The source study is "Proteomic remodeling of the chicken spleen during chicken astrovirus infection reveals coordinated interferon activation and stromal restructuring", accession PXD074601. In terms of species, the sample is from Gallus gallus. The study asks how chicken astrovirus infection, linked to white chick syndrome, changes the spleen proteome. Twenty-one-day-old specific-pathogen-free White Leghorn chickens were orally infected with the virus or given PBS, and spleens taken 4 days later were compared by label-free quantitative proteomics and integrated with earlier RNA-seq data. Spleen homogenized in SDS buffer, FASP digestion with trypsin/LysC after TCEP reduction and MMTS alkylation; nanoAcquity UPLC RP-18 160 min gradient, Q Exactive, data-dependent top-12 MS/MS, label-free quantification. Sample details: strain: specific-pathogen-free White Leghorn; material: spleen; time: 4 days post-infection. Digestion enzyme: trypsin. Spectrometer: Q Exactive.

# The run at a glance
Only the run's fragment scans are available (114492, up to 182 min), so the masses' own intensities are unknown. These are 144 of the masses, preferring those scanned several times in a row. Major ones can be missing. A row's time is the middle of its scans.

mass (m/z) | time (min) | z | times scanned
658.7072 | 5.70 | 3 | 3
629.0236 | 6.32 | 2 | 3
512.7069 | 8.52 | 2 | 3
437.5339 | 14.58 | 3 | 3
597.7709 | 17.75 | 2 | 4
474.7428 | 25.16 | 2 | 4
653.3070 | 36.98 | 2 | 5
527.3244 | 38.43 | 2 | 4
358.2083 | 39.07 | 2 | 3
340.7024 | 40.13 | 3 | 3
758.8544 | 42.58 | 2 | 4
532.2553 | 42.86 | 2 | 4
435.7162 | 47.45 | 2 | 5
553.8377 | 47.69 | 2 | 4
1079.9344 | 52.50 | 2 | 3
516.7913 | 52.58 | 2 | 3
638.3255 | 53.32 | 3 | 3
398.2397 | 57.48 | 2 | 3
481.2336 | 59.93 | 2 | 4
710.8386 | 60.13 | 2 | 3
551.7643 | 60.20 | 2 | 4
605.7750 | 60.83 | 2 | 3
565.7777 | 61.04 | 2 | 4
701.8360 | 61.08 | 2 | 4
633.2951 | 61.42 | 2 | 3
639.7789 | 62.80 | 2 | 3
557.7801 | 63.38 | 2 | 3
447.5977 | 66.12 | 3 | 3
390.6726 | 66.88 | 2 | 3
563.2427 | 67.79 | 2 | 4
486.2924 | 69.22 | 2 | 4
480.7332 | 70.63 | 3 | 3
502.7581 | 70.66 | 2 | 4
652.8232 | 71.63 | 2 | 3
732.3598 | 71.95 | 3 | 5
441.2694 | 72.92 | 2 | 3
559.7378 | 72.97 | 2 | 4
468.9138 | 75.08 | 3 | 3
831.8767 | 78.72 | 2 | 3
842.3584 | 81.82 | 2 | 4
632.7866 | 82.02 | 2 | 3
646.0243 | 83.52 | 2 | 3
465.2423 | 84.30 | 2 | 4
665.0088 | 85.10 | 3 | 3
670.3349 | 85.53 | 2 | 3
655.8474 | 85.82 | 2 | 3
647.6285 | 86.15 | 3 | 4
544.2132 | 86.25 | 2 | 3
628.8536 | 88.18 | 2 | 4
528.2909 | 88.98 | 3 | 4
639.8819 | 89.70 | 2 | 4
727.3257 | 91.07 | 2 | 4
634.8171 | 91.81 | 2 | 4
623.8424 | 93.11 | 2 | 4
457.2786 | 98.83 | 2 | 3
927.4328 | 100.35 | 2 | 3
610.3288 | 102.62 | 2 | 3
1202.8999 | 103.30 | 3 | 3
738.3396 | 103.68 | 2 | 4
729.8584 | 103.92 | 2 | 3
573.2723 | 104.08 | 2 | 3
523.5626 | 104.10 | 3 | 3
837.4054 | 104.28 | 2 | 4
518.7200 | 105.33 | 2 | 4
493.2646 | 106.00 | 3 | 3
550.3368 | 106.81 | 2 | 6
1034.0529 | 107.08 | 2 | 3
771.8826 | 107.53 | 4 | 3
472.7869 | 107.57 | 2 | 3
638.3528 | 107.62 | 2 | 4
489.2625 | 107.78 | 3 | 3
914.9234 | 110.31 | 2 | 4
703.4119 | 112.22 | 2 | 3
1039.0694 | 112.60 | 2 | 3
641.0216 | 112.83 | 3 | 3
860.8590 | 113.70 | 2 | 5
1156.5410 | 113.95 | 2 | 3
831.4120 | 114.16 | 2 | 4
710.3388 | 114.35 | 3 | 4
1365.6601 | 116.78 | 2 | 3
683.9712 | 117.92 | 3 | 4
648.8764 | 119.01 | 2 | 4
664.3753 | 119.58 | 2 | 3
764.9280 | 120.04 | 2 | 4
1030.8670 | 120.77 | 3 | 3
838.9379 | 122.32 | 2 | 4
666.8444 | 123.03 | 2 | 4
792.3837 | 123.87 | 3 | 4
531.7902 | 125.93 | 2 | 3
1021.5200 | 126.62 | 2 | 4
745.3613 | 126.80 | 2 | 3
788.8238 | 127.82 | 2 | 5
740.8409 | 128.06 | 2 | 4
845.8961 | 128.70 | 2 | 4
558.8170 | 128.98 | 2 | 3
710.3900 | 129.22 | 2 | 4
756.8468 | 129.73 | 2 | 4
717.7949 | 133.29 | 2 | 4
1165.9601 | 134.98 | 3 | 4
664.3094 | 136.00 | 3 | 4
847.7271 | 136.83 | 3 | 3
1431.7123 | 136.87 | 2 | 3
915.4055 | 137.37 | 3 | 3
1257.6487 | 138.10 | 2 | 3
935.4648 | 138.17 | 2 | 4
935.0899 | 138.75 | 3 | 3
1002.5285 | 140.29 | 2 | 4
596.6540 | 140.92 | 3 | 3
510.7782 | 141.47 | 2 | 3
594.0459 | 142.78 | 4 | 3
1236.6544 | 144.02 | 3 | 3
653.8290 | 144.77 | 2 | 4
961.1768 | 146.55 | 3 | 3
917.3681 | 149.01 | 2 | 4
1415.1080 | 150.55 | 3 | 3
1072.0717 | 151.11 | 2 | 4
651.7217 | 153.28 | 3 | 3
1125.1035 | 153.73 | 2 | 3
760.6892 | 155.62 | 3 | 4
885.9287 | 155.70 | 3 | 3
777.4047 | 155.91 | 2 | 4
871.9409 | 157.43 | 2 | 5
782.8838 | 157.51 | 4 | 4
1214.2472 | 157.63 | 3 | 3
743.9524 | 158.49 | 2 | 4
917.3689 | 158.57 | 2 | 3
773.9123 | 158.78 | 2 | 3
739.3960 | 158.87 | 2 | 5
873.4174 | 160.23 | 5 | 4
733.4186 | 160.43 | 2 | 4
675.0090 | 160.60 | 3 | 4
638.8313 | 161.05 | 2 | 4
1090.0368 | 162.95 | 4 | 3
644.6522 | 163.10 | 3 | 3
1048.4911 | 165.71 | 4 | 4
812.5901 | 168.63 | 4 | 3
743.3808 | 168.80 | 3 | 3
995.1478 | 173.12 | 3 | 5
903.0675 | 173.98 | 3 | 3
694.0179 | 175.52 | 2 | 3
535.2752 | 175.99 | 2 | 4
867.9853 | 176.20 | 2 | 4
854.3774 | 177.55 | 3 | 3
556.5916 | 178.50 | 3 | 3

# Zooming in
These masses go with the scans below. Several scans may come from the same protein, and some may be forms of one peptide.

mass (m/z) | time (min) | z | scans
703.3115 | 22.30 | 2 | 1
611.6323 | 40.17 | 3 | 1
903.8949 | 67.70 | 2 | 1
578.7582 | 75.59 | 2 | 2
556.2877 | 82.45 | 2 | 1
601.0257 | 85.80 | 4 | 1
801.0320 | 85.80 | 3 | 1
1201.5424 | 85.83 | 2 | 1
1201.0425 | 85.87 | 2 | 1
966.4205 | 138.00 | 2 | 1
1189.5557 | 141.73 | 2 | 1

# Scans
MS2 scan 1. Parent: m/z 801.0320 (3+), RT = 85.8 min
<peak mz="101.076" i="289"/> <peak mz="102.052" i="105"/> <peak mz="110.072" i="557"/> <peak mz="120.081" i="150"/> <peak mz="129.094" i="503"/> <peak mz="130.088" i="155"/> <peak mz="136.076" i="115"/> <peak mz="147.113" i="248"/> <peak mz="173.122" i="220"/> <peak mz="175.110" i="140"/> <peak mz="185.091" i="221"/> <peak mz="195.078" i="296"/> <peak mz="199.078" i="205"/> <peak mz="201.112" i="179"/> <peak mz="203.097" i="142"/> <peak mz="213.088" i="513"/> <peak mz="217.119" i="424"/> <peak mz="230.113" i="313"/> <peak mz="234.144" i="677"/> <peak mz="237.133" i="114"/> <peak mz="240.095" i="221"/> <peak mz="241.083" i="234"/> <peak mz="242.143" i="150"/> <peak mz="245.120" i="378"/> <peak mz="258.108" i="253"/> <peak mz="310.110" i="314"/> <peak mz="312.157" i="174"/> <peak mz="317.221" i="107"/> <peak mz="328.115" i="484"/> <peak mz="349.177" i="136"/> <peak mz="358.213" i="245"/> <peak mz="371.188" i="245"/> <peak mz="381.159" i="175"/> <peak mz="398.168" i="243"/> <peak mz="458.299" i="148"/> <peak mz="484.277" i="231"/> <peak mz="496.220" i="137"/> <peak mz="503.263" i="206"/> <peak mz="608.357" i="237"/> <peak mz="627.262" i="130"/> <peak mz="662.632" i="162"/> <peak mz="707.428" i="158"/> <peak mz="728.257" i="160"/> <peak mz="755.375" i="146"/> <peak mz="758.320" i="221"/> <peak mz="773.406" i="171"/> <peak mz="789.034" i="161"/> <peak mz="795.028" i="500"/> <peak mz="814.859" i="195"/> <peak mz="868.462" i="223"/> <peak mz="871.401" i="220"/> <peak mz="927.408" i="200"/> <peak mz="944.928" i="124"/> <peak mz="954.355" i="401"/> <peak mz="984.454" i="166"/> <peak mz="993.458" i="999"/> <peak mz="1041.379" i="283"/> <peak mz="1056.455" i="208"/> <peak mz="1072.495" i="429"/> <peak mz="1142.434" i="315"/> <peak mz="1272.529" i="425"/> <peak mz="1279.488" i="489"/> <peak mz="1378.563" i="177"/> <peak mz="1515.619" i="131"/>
Assignments: {"147.11": "y1", "234.14": "y2", "349.18": "y3", "728.26": "y6", "954.36": "y8", "1041.38": "y9", "1142.43": "y10", "1279.49": "y11", "1378.56": "y12", "1515.62": "y13", "758.32": "y13++", "814.86": "y14++", "871.40": "y15++", "944.93": "y16++", "993.46": "y17++", "1072.50": "y19++", "258.11": "b2", "130.09": "y1-NH3", "217.12": "y2-NH3", "984.45": "y17-H2O++", "240.10": "b2-H2O", "241.08": "b2-NH3", "328.12": "b3-NH3", "398.17": "b4-H2O", "755.38": "b7-H2O", "868.46": "b8-H2O", "503.26": "b9-H2O++", "230.11": "a2", "795.03": "prec-H2O+++", "185.09": "internal SP", "237.13": "internal HV", "358.21": "internal PFL", "608.36": "internal PFLLH", "707.43": "internal PFLLHV", "110.07": "imm. H", "120.08": "imm. F"}
Rank 1: QESAPFLLHVHTSPETC(mmts)EDSK - near certain, 99%
Protein: Alpha-2-macroglobulin (A2M, A0A8V0ZSN0)

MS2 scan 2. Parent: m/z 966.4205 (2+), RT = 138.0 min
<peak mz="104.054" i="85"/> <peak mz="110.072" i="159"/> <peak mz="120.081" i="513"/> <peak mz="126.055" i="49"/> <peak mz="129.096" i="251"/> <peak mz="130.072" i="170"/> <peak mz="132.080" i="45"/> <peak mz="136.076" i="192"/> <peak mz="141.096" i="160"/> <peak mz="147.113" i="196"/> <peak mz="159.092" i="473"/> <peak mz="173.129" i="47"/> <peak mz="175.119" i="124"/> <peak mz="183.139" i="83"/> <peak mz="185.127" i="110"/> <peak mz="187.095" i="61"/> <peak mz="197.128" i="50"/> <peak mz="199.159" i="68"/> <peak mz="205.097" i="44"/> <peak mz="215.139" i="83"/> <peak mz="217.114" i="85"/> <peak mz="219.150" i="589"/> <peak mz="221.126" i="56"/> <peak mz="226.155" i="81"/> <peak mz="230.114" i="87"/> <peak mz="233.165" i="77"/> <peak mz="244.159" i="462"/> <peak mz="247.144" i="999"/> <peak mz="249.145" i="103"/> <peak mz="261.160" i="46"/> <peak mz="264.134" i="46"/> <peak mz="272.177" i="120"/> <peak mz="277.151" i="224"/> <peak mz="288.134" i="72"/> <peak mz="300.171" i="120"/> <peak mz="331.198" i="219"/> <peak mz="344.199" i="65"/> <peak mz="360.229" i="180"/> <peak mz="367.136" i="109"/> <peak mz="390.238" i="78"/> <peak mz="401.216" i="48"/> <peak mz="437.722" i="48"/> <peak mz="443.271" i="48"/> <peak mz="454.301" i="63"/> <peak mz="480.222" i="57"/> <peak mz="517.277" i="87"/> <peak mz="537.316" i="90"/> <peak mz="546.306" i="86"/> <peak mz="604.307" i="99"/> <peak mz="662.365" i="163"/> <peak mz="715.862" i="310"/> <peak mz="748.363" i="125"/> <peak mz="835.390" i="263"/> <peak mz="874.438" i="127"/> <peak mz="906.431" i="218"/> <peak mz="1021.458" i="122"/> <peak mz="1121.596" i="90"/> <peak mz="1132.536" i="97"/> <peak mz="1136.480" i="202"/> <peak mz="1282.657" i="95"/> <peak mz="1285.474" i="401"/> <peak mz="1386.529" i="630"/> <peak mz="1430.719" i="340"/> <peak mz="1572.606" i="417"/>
Assignments: {"147.11": "y1", "331.20": "y3", "517.28": "y4", "604.31": "y5", "748.36": "y7", "835.39": "y8", "906.43": "y9", "1021.46": "y10", "1136.48": "y11", "1285.47": "y12", "1386.53": "y13", "1572.61": "y14", "247.14": "b2", "360.23": "b3", "546.31": "b4", "226.16": "y2-H2O", "219.15": "a2", "233.17": "internal FI-CO", "261.16": "internal FI", "272.18": "internal IW-CO", "288.13": "internal WT", "300.17": "internal IW", "401.22": "internal IWT", "120.08": "imm. F", "159.09": "imm. W"}
Rank 1: VFIWTC(mmts)DDASGSSWSPK - near certain, 99%
Protein: Protein SEC13 homolog (SEC13, A0A1D5NYF8)

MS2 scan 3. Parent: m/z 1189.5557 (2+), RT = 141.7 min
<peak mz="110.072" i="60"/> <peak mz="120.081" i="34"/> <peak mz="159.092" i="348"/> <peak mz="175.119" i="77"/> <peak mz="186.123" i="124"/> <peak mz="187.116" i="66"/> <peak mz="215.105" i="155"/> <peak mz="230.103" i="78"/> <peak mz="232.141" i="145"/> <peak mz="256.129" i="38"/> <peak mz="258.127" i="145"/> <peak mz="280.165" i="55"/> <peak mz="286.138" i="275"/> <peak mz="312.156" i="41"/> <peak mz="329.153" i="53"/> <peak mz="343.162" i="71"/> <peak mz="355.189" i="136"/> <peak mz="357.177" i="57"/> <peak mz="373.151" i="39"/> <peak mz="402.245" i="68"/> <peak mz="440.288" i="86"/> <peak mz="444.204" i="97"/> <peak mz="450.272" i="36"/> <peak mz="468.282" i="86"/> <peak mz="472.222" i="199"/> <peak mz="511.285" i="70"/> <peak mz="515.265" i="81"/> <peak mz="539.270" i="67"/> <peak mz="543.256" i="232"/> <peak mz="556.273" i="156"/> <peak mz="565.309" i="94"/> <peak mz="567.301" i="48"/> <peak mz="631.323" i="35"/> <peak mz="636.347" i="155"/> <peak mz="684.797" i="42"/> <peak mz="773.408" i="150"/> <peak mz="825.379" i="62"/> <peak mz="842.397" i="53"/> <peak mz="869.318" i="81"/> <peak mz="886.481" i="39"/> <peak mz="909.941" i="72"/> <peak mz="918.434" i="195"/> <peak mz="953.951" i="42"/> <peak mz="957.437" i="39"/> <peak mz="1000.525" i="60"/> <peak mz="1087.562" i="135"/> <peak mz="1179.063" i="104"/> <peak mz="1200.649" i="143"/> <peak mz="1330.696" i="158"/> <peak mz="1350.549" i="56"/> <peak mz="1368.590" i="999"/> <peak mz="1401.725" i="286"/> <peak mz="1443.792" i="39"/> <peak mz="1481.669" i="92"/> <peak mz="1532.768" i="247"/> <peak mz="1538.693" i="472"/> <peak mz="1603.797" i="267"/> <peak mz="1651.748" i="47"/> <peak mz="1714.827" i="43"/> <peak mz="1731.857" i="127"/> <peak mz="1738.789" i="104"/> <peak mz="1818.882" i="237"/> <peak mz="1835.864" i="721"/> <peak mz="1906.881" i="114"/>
Assignments: {"175.12": "y1", "232.14": "y2", "869.32": "y8", "1368.59": "y13", "684.80": "y13++", "1481.67": "y14", "1538.69": "y15", "1835.86": "y18", "918.43": "y18++", "1906.88": "y19", "953.95": "y19++", "215.11": "b2", "286.14": "b3", "472.22": "b4", "543.26": "b5", "329.15": "y3-H2O", "256.13": "internal APS", "468.28": "internal PSIGL", "159.09": "imm. W"}
Rank 1: DVAWAPSIGLPTSTIASC(mmts)SQDGR - near certain, 99%
Protein: Protein SEC13 homolog (SEC13, A0A1D5NYF8)

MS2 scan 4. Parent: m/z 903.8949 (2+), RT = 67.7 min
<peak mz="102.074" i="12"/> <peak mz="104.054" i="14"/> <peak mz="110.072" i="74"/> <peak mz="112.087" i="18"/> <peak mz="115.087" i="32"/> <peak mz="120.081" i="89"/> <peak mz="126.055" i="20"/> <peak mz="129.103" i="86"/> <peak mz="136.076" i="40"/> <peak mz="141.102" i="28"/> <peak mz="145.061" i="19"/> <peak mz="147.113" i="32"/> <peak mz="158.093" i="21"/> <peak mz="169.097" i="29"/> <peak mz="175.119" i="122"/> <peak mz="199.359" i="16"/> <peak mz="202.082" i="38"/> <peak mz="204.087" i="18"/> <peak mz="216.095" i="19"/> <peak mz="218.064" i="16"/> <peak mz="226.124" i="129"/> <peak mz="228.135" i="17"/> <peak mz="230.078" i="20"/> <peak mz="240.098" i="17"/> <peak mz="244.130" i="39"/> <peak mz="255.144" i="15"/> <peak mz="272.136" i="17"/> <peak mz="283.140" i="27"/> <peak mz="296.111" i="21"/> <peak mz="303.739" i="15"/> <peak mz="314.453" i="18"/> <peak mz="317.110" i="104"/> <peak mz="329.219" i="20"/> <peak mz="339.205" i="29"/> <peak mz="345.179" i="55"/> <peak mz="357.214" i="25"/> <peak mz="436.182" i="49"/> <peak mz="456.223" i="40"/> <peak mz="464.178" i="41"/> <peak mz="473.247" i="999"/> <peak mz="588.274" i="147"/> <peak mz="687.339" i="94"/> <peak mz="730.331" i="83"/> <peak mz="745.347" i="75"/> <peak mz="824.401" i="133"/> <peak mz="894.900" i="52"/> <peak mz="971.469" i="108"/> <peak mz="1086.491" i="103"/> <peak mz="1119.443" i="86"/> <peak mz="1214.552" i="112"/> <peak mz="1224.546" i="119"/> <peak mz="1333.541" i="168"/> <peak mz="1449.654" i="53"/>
Assignments: {"175.12": "y1", "473.25": "y4", "588.27": "y5", "687.34": "y6", "824.40": "y7", "971.47": "y8", "1086.49": "y9", "1214.55": "y10", "745.35": "y12++", "145.06": "b2", "202.08": "b3", "317.11": "b4", "464.18": "b5", "1119.44": "b10", "1333.54": "b12", "158.09": "y1-NH3", "272.14": "y2-NH3", "456.22": "y4-NH3", "436.18": "a5", "230.08": "internal GGD", "110.07": "imm. H", "112.09": "imm. R-NH3", "120.08": "imm. F"}
Rank 1: SGGDFQQDFHVDPSNR via the M+1 peak - near certain, 99%
Protein: Alpha-2-macroglobulin (A2M, A0A8V0ZSN0)

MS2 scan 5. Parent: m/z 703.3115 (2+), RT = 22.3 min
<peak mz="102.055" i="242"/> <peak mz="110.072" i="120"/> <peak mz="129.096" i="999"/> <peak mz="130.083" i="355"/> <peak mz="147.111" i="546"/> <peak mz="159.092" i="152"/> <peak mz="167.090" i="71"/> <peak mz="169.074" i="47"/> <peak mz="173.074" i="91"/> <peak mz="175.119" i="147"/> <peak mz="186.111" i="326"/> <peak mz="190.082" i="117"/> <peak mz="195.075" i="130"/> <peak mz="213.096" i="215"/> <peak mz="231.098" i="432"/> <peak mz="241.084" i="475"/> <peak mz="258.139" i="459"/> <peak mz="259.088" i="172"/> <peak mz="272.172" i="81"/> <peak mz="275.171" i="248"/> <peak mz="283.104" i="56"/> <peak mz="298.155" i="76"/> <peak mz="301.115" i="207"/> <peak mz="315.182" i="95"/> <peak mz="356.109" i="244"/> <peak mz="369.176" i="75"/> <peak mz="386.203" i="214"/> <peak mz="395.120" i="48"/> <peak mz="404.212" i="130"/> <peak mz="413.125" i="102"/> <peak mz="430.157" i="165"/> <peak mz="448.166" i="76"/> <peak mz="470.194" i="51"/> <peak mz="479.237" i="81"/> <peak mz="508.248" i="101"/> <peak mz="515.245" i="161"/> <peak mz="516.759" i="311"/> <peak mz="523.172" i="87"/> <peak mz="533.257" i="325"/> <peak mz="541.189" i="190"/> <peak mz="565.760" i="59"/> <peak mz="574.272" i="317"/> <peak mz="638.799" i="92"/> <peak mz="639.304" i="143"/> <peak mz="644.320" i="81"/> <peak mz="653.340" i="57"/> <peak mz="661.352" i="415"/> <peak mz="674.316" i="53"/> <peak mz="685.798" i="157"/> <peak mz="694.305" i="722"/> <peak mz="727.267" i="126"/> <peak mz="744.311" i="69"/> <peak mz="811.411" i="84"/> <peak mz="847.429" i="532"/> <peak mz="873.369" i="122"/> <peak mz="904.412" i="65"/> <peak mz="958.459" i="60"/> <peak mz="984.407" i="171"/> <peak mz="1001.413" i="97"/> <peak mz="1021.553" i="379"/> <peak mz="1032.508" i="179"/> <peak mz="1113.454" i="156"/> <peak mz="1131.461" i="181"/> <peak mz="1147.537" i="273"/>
Assignments: {"147.11": "y1", "275.17": "y2", "404.21": "y3", "533.26": "y4", "661.35": "y5", "847.43": "y6", "1032.51": "y8", "516.76": "y8++", "1147.54": "y9", "574.27": "y9++", "638.80": "y10++", "259.09": "b2", "873.37": "b7", "1131.46": "b9", "386.20": "y3-H2O", "515.25": "y4-H2O", "644.32": "y5-NH3", "958.46": "y7-NH3", "479.24": "y7-H2O++", "508.25": "y8-NH3++", "565.76": "y9-NH3++", "241.08": "b2-H2O", "356.11": "b3-H2O", "413.13": "b4-H2O", "541.19": "b5-H2O", "727.27": "b6-H2O", "984.41": "b8-H2O", "1113.45": "b9-H2O", "102.06": "a1", "231.10": "a2", "694.31": "prec-H2O++", "301.12": "internal DGQ", "315.18": "internal WK", "430.16": "internal EDGQ", "159.09": "imm. W", "639.30": "y10++ 13C"}
Rank 1: EEDGQWKEEQK - very likely, 90%
Protein: Protein SEC13 homolog (SEC13, A0A1D5NYF8)

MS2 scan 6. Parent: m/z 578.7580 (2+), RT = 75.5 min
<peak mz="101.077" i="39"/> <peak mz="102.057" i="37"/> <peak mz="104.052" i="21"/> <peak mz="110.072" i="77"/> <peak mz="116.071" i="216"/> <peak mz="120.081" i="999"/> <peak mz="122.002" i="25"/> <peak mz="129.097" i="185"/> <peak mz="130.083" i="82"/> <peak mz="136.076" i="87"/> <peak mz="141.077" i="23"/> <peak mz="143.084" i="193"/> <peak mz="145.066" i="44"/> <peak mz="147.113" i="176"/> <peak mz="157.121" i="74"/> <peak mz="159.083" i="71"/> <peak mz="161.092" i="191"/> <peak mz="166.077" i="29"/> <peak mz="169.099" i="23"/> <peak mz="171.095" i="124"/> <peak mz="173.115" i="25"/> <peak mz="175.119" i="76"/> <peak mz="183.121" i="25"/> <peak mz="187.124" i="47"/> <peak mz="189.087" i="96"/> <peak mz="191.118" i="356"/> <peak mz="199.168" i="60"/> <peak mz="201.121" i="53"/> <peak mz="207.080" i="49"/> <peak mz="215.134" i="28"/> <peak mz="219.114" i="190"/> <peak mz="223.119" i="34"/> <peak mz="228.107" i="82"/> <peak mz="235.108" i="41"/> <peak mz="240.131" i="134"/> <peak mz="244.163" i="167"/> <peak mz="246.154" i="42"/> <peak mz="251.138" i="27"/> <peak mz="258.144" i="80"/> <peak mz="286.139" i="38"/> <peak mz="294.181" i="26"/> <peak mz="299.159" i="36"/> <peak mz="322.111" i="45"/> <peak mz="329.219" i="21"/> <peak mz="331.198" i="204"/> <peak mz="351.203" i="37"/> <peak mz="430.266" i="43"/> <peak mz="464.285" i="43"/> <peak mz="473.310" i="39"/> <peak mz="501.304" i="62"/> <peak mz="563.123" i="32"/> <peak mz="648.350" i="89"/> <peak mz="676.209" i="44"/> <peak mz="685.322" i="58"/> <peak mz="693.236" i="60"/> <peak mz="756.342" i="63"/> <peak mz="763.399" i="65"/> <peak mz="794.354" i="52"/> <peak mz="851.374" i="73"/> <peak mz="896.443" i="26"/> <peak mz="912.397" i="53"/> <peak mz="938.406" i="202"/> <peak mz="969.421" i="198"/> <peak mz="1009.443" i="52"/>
Assignments: {"147.11": "y1", "473.31": "y4", "794.35": "y7", "851.37": "y8", "938.41": "y9", "1009.44": "y10", "219.11": "b2", "191.12": "a2", "120.08": "imm. F"}
Rank 1: FASGGC(mmts)DNLVK - near certain, 99%
Protein: Protein SEC13 homolog (SEC13, A0A1D5NYF8)
Probably co-isolated: STGC(mmts)DFAVSPK, charge 2, m/z 579.25; its peaks: b2 189.09, y2 244.16, y3 331.20, y4 430.27, y5 501.30, y7 763.40, y8 912.40, y9 969.42

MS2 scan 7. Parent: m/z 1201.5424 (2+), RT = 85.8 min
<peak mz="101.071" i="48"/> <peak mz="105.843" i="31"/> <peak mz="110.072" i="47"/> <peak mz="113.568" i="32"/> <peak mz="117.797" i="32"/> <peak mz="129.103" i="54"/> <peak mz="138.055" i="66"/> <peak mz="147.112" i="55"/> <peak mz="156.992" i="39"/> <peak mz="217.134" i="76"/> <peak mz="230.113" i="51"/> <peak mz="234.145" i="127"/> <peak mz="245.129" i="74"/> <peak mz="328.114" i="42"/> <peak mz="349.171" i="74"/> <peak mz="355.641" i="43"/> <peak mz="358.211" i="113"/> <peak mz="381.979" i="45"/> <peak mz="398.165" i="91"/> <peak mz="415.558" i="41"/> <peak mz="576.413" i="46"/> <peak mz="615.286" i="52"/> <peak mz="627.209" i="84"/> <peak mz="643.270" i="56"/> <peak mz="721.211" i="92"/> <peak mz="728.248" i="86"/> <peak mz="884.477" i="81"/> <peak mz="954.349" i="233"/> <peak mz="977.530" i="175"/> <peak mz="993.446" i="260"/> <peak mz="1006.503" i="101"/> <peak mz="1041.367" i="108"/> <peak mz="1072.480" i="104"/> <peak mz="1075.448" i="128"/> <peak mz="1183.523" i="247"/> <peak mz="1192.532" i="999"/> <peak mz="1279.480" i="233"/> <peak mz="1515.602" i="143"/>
Assignments: {"147.11": "y1", "234.15": "y2", "349.17": "y3", "627.21": "y5", "728.25": "y6", "954.35": "y8", "1041.37": "y9", "1279.48": "y11", "1515.60": "y13", "993.45": "y17++", "1072.48": "y19++", "328.11": "b3-NH3", "398.17": "b4-H2O", "643.27": "b6-NH3", "1006.50": "b9-NH3", "1075.45": "b19-H2O++", "101.07": "a1", "230.11": "a2", "1192.53": "prec-NH3++", "358.21": "internal PFL", "721.21": "internal PETC(mmts)ED", "110.07": "imm. H"}
Rank 1: QESAPFLLHVHTSPETC(mmts)EDSK via the M+1 peak - near certain, 98%
Protein: Alpha-2-macroglobulin (A2M, A0A8V0ZSN0)

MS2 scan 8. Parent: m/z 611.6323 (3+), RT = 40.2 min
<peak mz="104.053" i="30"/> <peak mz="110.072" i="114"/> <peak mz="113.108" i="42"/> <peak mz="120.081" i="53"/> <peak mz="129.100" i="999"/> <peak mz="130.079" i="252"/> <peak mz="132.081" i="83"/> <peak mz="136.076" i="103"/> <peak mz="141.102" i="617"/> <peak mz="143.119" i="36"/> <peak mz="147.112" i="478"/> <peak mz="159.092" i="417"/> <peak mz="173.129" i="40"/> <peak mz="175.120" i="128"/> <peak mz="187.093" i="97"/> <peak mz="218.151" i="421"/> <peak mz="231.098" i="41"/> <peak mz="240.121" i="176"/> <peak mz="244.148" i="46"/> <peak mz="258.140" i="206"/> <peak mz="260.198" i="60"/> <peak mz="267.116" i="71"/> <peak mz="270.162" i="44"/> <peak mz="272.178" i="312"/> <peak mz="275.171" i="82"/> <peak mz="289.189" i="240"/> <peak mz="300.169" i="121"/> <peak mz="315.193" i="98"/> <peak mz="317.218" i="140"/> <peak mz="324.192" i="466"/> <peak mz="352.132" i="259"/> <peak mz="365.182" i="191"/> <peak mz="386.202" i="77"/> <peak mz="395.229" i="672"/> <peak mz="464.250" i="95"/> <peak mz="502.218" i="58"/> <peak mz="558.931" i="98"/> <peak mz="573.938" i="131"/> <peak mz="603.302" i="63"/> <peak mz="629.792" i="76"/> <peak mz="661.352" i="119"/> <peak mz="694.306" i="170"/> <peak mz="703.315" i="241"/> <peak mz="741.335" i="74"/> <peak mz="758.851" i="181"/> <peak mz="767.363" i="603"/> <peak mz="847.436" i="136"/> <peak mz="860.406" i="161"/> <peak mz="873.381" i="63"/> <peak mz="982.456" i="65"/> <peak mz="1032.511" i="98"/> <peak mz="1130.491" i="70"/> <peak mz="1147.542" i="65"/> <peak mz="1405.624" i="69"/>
Against scan 5, this peptide measures about 427.27 Da heavier. The peaks in common include scan 5's y1, y2, y5, y6, y8 and y9.
Assignments: {"147.11": "y1", "275.17": "y2", "661.35": "y5", "847.44": "y6", "1032.51": "y8", "1147.54": "y9", "1405.62": "y11", "703.32": "y11++", "767.36": "y12++", "860.41": "y13++", "573.94": "y13+++", "300.17": "b2", "386.20": "y3-H2O", "629.79": "y10-H2O++", "694.31": "y11-H2O++", "758.85": "y12-NH3++", "272.18": "a2", "502.22": "internal KEED", "159.09": "imm. W"}
Rank 1: IWKEEDGQWKEEQK - near certain, 99%
Protein: Protein SEC13 homolog (SEC13, A0A1D5NYF8)

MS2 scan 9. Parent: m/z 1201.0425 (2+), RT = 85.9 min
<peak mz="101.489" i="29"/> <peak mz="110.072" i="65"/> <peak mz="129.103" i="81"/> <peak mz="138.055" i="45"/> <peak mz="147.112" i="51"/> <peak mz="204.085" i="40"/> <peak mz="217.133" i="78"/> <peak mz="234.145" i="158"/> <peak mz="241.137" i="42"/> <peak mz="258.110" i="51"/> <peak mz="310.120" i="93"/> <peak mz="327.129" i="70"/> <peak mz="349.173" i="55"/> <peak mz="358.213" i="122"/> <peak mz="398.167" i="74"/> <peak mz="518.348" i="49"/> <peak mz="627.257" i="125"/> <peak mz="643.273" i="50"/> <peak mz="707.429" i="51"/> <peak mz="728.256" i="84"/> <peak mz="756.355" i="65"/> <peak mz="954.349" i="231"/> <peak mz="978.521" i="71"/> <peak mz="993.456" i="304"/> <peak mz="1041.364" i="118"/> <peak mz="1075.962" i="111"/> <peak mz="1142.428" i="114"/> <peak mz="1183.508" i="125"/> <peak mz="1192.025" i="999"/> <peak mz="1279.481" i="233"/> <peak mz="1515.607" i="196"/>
Same neutral mass as scan 1, at another charge and at about the same time. Shared peaks include scan 1's y2, y3, y6, y8, y10, y11, y13 and y17++.
Assignments: {"147.11": "y1", "234.15": "y2", "349.17": "y3", "728.26": "y6", "954.35": "y8", "1142.43": "y10", "1279.48": "y11", "1515.61": "y13", "993.46": "y17++", "258.11": "b2", "129.10": "y1-H2O", "327.13": "b3-H2O", "398.17": "b4-H2O", "643.27": "b6-NH3", "756.36": "b7-NH3", "1075.96": "b19-NH3++", "1192.03": "prec-H2O++", "358.21": "internal PFL", "110.07": "imm. H"}
Rank 1: QESAPFLLHVHTSPETC(mmts)EDSK - near certain, 99%
Protein: Alpha-2-macroglobulin (A2M, A0A8V0ZSN0)

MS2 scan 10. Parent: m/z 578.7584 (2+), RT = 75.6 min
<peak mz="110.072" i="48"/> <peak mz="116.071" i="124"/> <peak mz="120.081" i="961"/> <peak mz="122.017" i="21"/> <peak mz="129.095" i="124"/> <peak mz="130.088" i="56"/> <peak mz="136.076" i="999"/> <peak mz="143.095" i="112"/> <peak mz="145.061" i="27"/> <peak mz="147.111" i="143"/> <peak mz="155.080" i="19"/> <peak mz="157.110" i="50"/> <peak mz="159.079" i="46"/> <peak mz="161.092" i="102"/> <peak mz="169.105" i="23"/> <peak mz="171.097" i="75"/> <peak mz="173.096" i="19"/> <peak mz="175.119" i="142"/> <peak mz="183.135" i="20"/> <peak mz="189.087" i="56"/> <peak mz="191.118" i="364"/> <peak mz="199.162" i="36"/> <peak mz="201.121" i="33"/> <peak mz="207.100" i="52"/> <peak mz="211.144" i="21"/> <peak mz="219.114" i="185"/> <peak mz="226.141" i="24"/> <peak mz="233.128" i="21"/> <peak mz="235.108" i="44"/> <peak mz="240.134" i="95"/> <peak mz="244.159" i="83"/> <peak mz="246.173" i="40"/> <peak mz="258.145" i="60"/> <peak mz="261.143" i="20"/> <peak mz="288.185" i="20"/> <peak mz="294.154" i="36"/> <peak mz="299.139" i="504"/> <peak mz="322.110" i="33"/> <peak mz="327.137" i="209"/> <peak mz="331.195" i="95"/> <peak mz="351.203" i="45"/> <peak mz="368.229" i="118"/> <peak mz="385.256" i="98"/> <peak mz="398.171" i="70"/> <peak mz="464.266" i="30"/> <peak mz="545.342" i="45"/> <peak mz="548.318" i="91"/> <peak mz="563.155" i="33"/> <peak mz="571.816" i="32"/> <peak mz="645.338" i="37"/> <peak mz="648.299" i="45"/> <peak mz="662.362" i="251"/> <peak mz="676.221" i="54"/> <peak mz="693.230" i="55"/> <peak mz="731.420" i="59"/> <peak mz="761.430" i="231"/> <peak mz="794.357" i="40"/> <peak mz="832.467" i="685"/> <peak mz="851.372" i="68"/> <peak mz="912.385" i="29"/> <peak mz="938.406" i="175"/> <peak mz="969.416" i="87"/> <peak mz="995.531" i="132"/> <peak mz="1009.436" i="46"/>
Same precursor as scan 6 and at about the same time. Shared peaks include that scan's b2, y1, y7, y8, y9 and y10.
Assignments: {"147.11": "y1", "794.36": "y7", "851.37": "y8", "938.41": "y9", "1009.44": "y10", "219.11": "b2", "130.09": "y1-NH3", "191.12": "a2", "120.08": "imm. F"}
Rank 1: FASGGC(mmts)DNLVK - near certain, 98%
Protein: Protein SEC13 homolog (SEC13, A0A1D5NYF8)

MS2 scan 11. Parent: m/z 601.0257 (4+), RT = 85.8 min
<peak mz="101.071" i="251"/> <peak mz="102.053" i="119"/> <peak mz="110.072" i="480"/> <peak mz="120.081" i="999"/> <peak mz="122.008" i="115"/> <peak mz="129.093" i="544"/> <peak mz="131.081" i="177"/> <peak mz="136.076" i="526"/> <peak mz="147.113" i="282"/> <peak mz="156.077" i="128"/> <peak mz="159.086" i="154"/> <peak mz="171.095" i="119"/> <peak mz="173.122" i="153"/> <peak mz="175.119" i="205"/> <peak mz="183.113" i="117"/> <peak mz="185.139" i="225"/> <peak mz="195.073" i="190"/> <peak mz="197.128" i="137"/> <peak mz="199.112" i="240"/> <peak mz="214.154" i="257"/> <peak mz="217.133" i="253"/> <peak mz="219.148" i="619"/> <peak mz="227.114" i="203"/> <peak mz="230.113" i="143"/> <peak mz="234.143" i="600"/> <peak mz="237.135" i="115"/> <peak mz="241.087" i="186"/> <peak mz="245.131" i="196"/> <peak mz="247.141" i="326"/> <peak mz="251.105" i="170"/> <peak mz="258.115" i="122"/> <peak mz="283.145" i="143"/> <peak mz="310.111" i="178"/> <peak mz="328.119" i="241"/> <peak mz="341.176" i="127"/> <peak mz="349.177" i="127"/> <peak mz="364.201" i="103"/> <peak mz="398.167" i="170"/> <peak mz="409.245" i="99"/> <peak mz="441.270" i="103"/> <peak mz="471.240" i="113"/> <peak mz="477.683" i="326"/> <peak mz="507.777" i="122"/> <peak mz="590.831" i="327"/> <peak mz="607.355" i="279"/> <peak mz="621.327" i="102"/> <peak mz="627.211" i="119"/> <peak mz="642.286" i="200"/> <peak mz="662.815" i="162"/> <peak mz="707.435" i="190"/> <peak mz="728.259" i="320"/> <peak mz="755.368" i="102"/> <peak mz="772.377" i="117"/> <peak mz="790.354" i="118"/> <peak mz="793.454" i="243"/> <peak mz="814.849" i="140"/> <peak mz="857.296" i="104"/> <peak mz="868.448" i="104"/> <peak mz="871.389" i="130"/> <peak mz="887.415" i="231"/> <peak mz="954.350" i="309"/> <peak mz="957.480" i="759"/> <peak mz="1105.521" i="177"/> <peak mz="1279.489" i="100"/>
The same neutral mass as scan 1, in a different charge state and at about the same time. The peaks in common include that scan's y1, y2, y3, y6, y8, y11, y14++ and y15++.
Assignments: {"147.11": "y1", "234.14": "y2", "349.18": "y3", "627.21": "y5", "728.26": "y6", "857.30": "y7", "954.35": "y8", "477.68": "y8++", "1279.49": "y11", "814.85": "y14++", "871.39": "y15++", "328.12": "b3-NH3", "398.17": "b4-H2O", "642.29": "b6-H2O", "755.37": "b7-H2O", "868.45": "b8-H2O", "621.33": "b11-H2O++", "101.07": "a1", "230.11": "a2", "110.07": "imm. H", "120.08": "imm. F"}
Rank 1: QESAPFLLHVHTSPETC(mmts)EDSK - near certain, 99%
Protein: Alpha-2-macroglobulin (A2M, A0A8V0ZSN0)

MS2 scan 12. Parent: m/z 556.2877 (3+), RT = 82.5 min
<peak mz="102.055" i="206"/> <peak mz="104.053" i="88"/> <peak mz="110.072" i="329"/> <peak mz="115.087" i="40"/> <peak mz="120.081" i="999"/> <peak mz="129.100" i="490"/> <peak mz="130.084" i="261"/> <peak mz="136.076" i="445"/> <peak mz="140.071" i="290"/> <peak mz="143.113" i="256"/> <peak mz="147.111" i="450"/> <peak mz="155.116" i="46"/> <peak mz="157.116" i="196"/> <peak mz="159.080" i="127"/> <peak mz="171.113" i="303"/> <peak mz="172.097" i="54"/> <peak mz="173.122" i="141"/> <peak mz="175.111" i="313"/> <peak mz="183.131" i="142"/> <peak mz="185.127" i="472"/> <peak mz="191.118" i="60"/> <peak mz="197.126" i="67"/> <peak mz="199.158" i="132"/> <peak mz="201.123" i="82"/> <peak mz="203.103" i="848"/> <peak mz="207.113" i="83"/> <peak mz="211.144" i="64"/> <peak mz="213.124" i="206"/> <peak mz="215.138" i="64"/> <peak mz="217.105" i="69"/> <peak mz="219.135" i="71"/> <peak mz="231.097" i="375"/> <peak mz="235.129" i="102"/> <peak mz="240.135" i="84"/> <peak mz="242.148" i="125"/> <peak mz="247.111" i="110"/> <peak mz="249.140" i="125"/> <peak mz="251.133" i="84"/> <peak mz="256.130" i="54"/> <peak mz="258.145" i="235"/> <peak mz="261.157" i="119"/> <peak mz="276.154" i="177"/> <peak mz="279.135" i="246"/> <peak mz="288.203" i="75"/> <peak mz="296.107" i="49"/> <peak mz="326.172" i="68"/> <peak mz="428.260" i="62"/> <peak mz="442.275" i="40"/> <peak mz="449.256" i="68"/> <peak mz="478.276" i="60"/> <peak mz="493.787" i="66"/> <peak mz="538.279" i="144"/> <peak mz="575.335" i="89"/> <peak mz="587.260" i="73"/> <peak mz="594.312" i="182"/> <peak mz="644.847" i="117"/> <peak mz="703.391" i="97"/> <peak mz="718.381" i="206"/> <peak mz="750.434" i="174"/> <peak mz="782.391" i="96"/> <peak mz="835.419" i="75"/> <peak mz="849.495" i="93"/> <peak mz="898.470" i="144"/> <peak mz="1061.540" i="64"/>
Assignments: {"147.11": "y1", "276.15": "y2", "538.28": "y4", "750.43": "y6", "849.50": "y7", "493.79": "y8++", "644.85": "y11++", "718.38": "y12++", "231.10": "b2", "129.10": "y1-H2O", "130.08": "y1-NH3", "258.15": "y2-H2O", "203.10": "a2", "102.06": "imm. E", "110.07": "imm. H", "120.08": "imm. F", "136.08": "imm. Y"}
Rank 1: TEFSTNHVLVYVEK via the M+1 peak - near certain, 99%
Protein: Alpha-2-macroglobulin (A2M, A0A8V0ZSN0)

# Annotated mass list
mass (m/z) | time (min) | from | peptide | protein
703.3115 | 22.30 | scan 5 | EEDGQWKEEQK | SEC13
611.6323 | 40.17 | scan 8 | IWKEEDGQWKEEQK | SEC13
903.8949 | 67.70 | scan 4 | SGGDFQQDFHVDPSNR via the M+1 peak | A2M
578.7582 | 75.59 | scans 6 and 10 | FASGGC(mmts)DNLVK | SEC13
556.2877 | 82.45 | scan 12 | TEFSTNHVLVYVEK via the M+1 peak | A2M
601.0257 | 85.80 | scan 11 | QESAPFLLHVHTSPETC(mmts)EDSK | A2M
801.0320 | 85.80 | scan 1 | QESAPFLLHVHTSPETC(mmts)EDSK | A2M
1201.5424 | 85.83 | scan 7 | QESAPFLLHVHTSPETC(mmts)EDSK via the M+1 peak | A2M
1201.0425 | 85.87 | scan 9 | QESAPFLLHVHTSPETC(mmts)EDSK | A2M
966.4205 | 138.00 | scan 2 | VFIWTC(mmts)DDASGSSWSPK | SEC13
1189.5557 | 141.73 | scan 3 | DVAWAPSIGLPTSTIASC(mmts)SQDGR | SEC13

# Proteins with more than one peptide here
- Scans 1, 4, 7, 9, 11 and 12: 3 peptides of Alpha-2-macroglobulin (A2M, A0A8V0ZSN0). These scans cover residues 1286-1301, 1340-1360 and 1412-1425 of its 1492 residues.
- Scans 2, 3, 5, 6, 8 and 10: 5 peptides of Protein SEC13 homolog (SEC13, A0A1D5NYF8). These scans cover residues 182-206 and 216-255 of its 320 residues.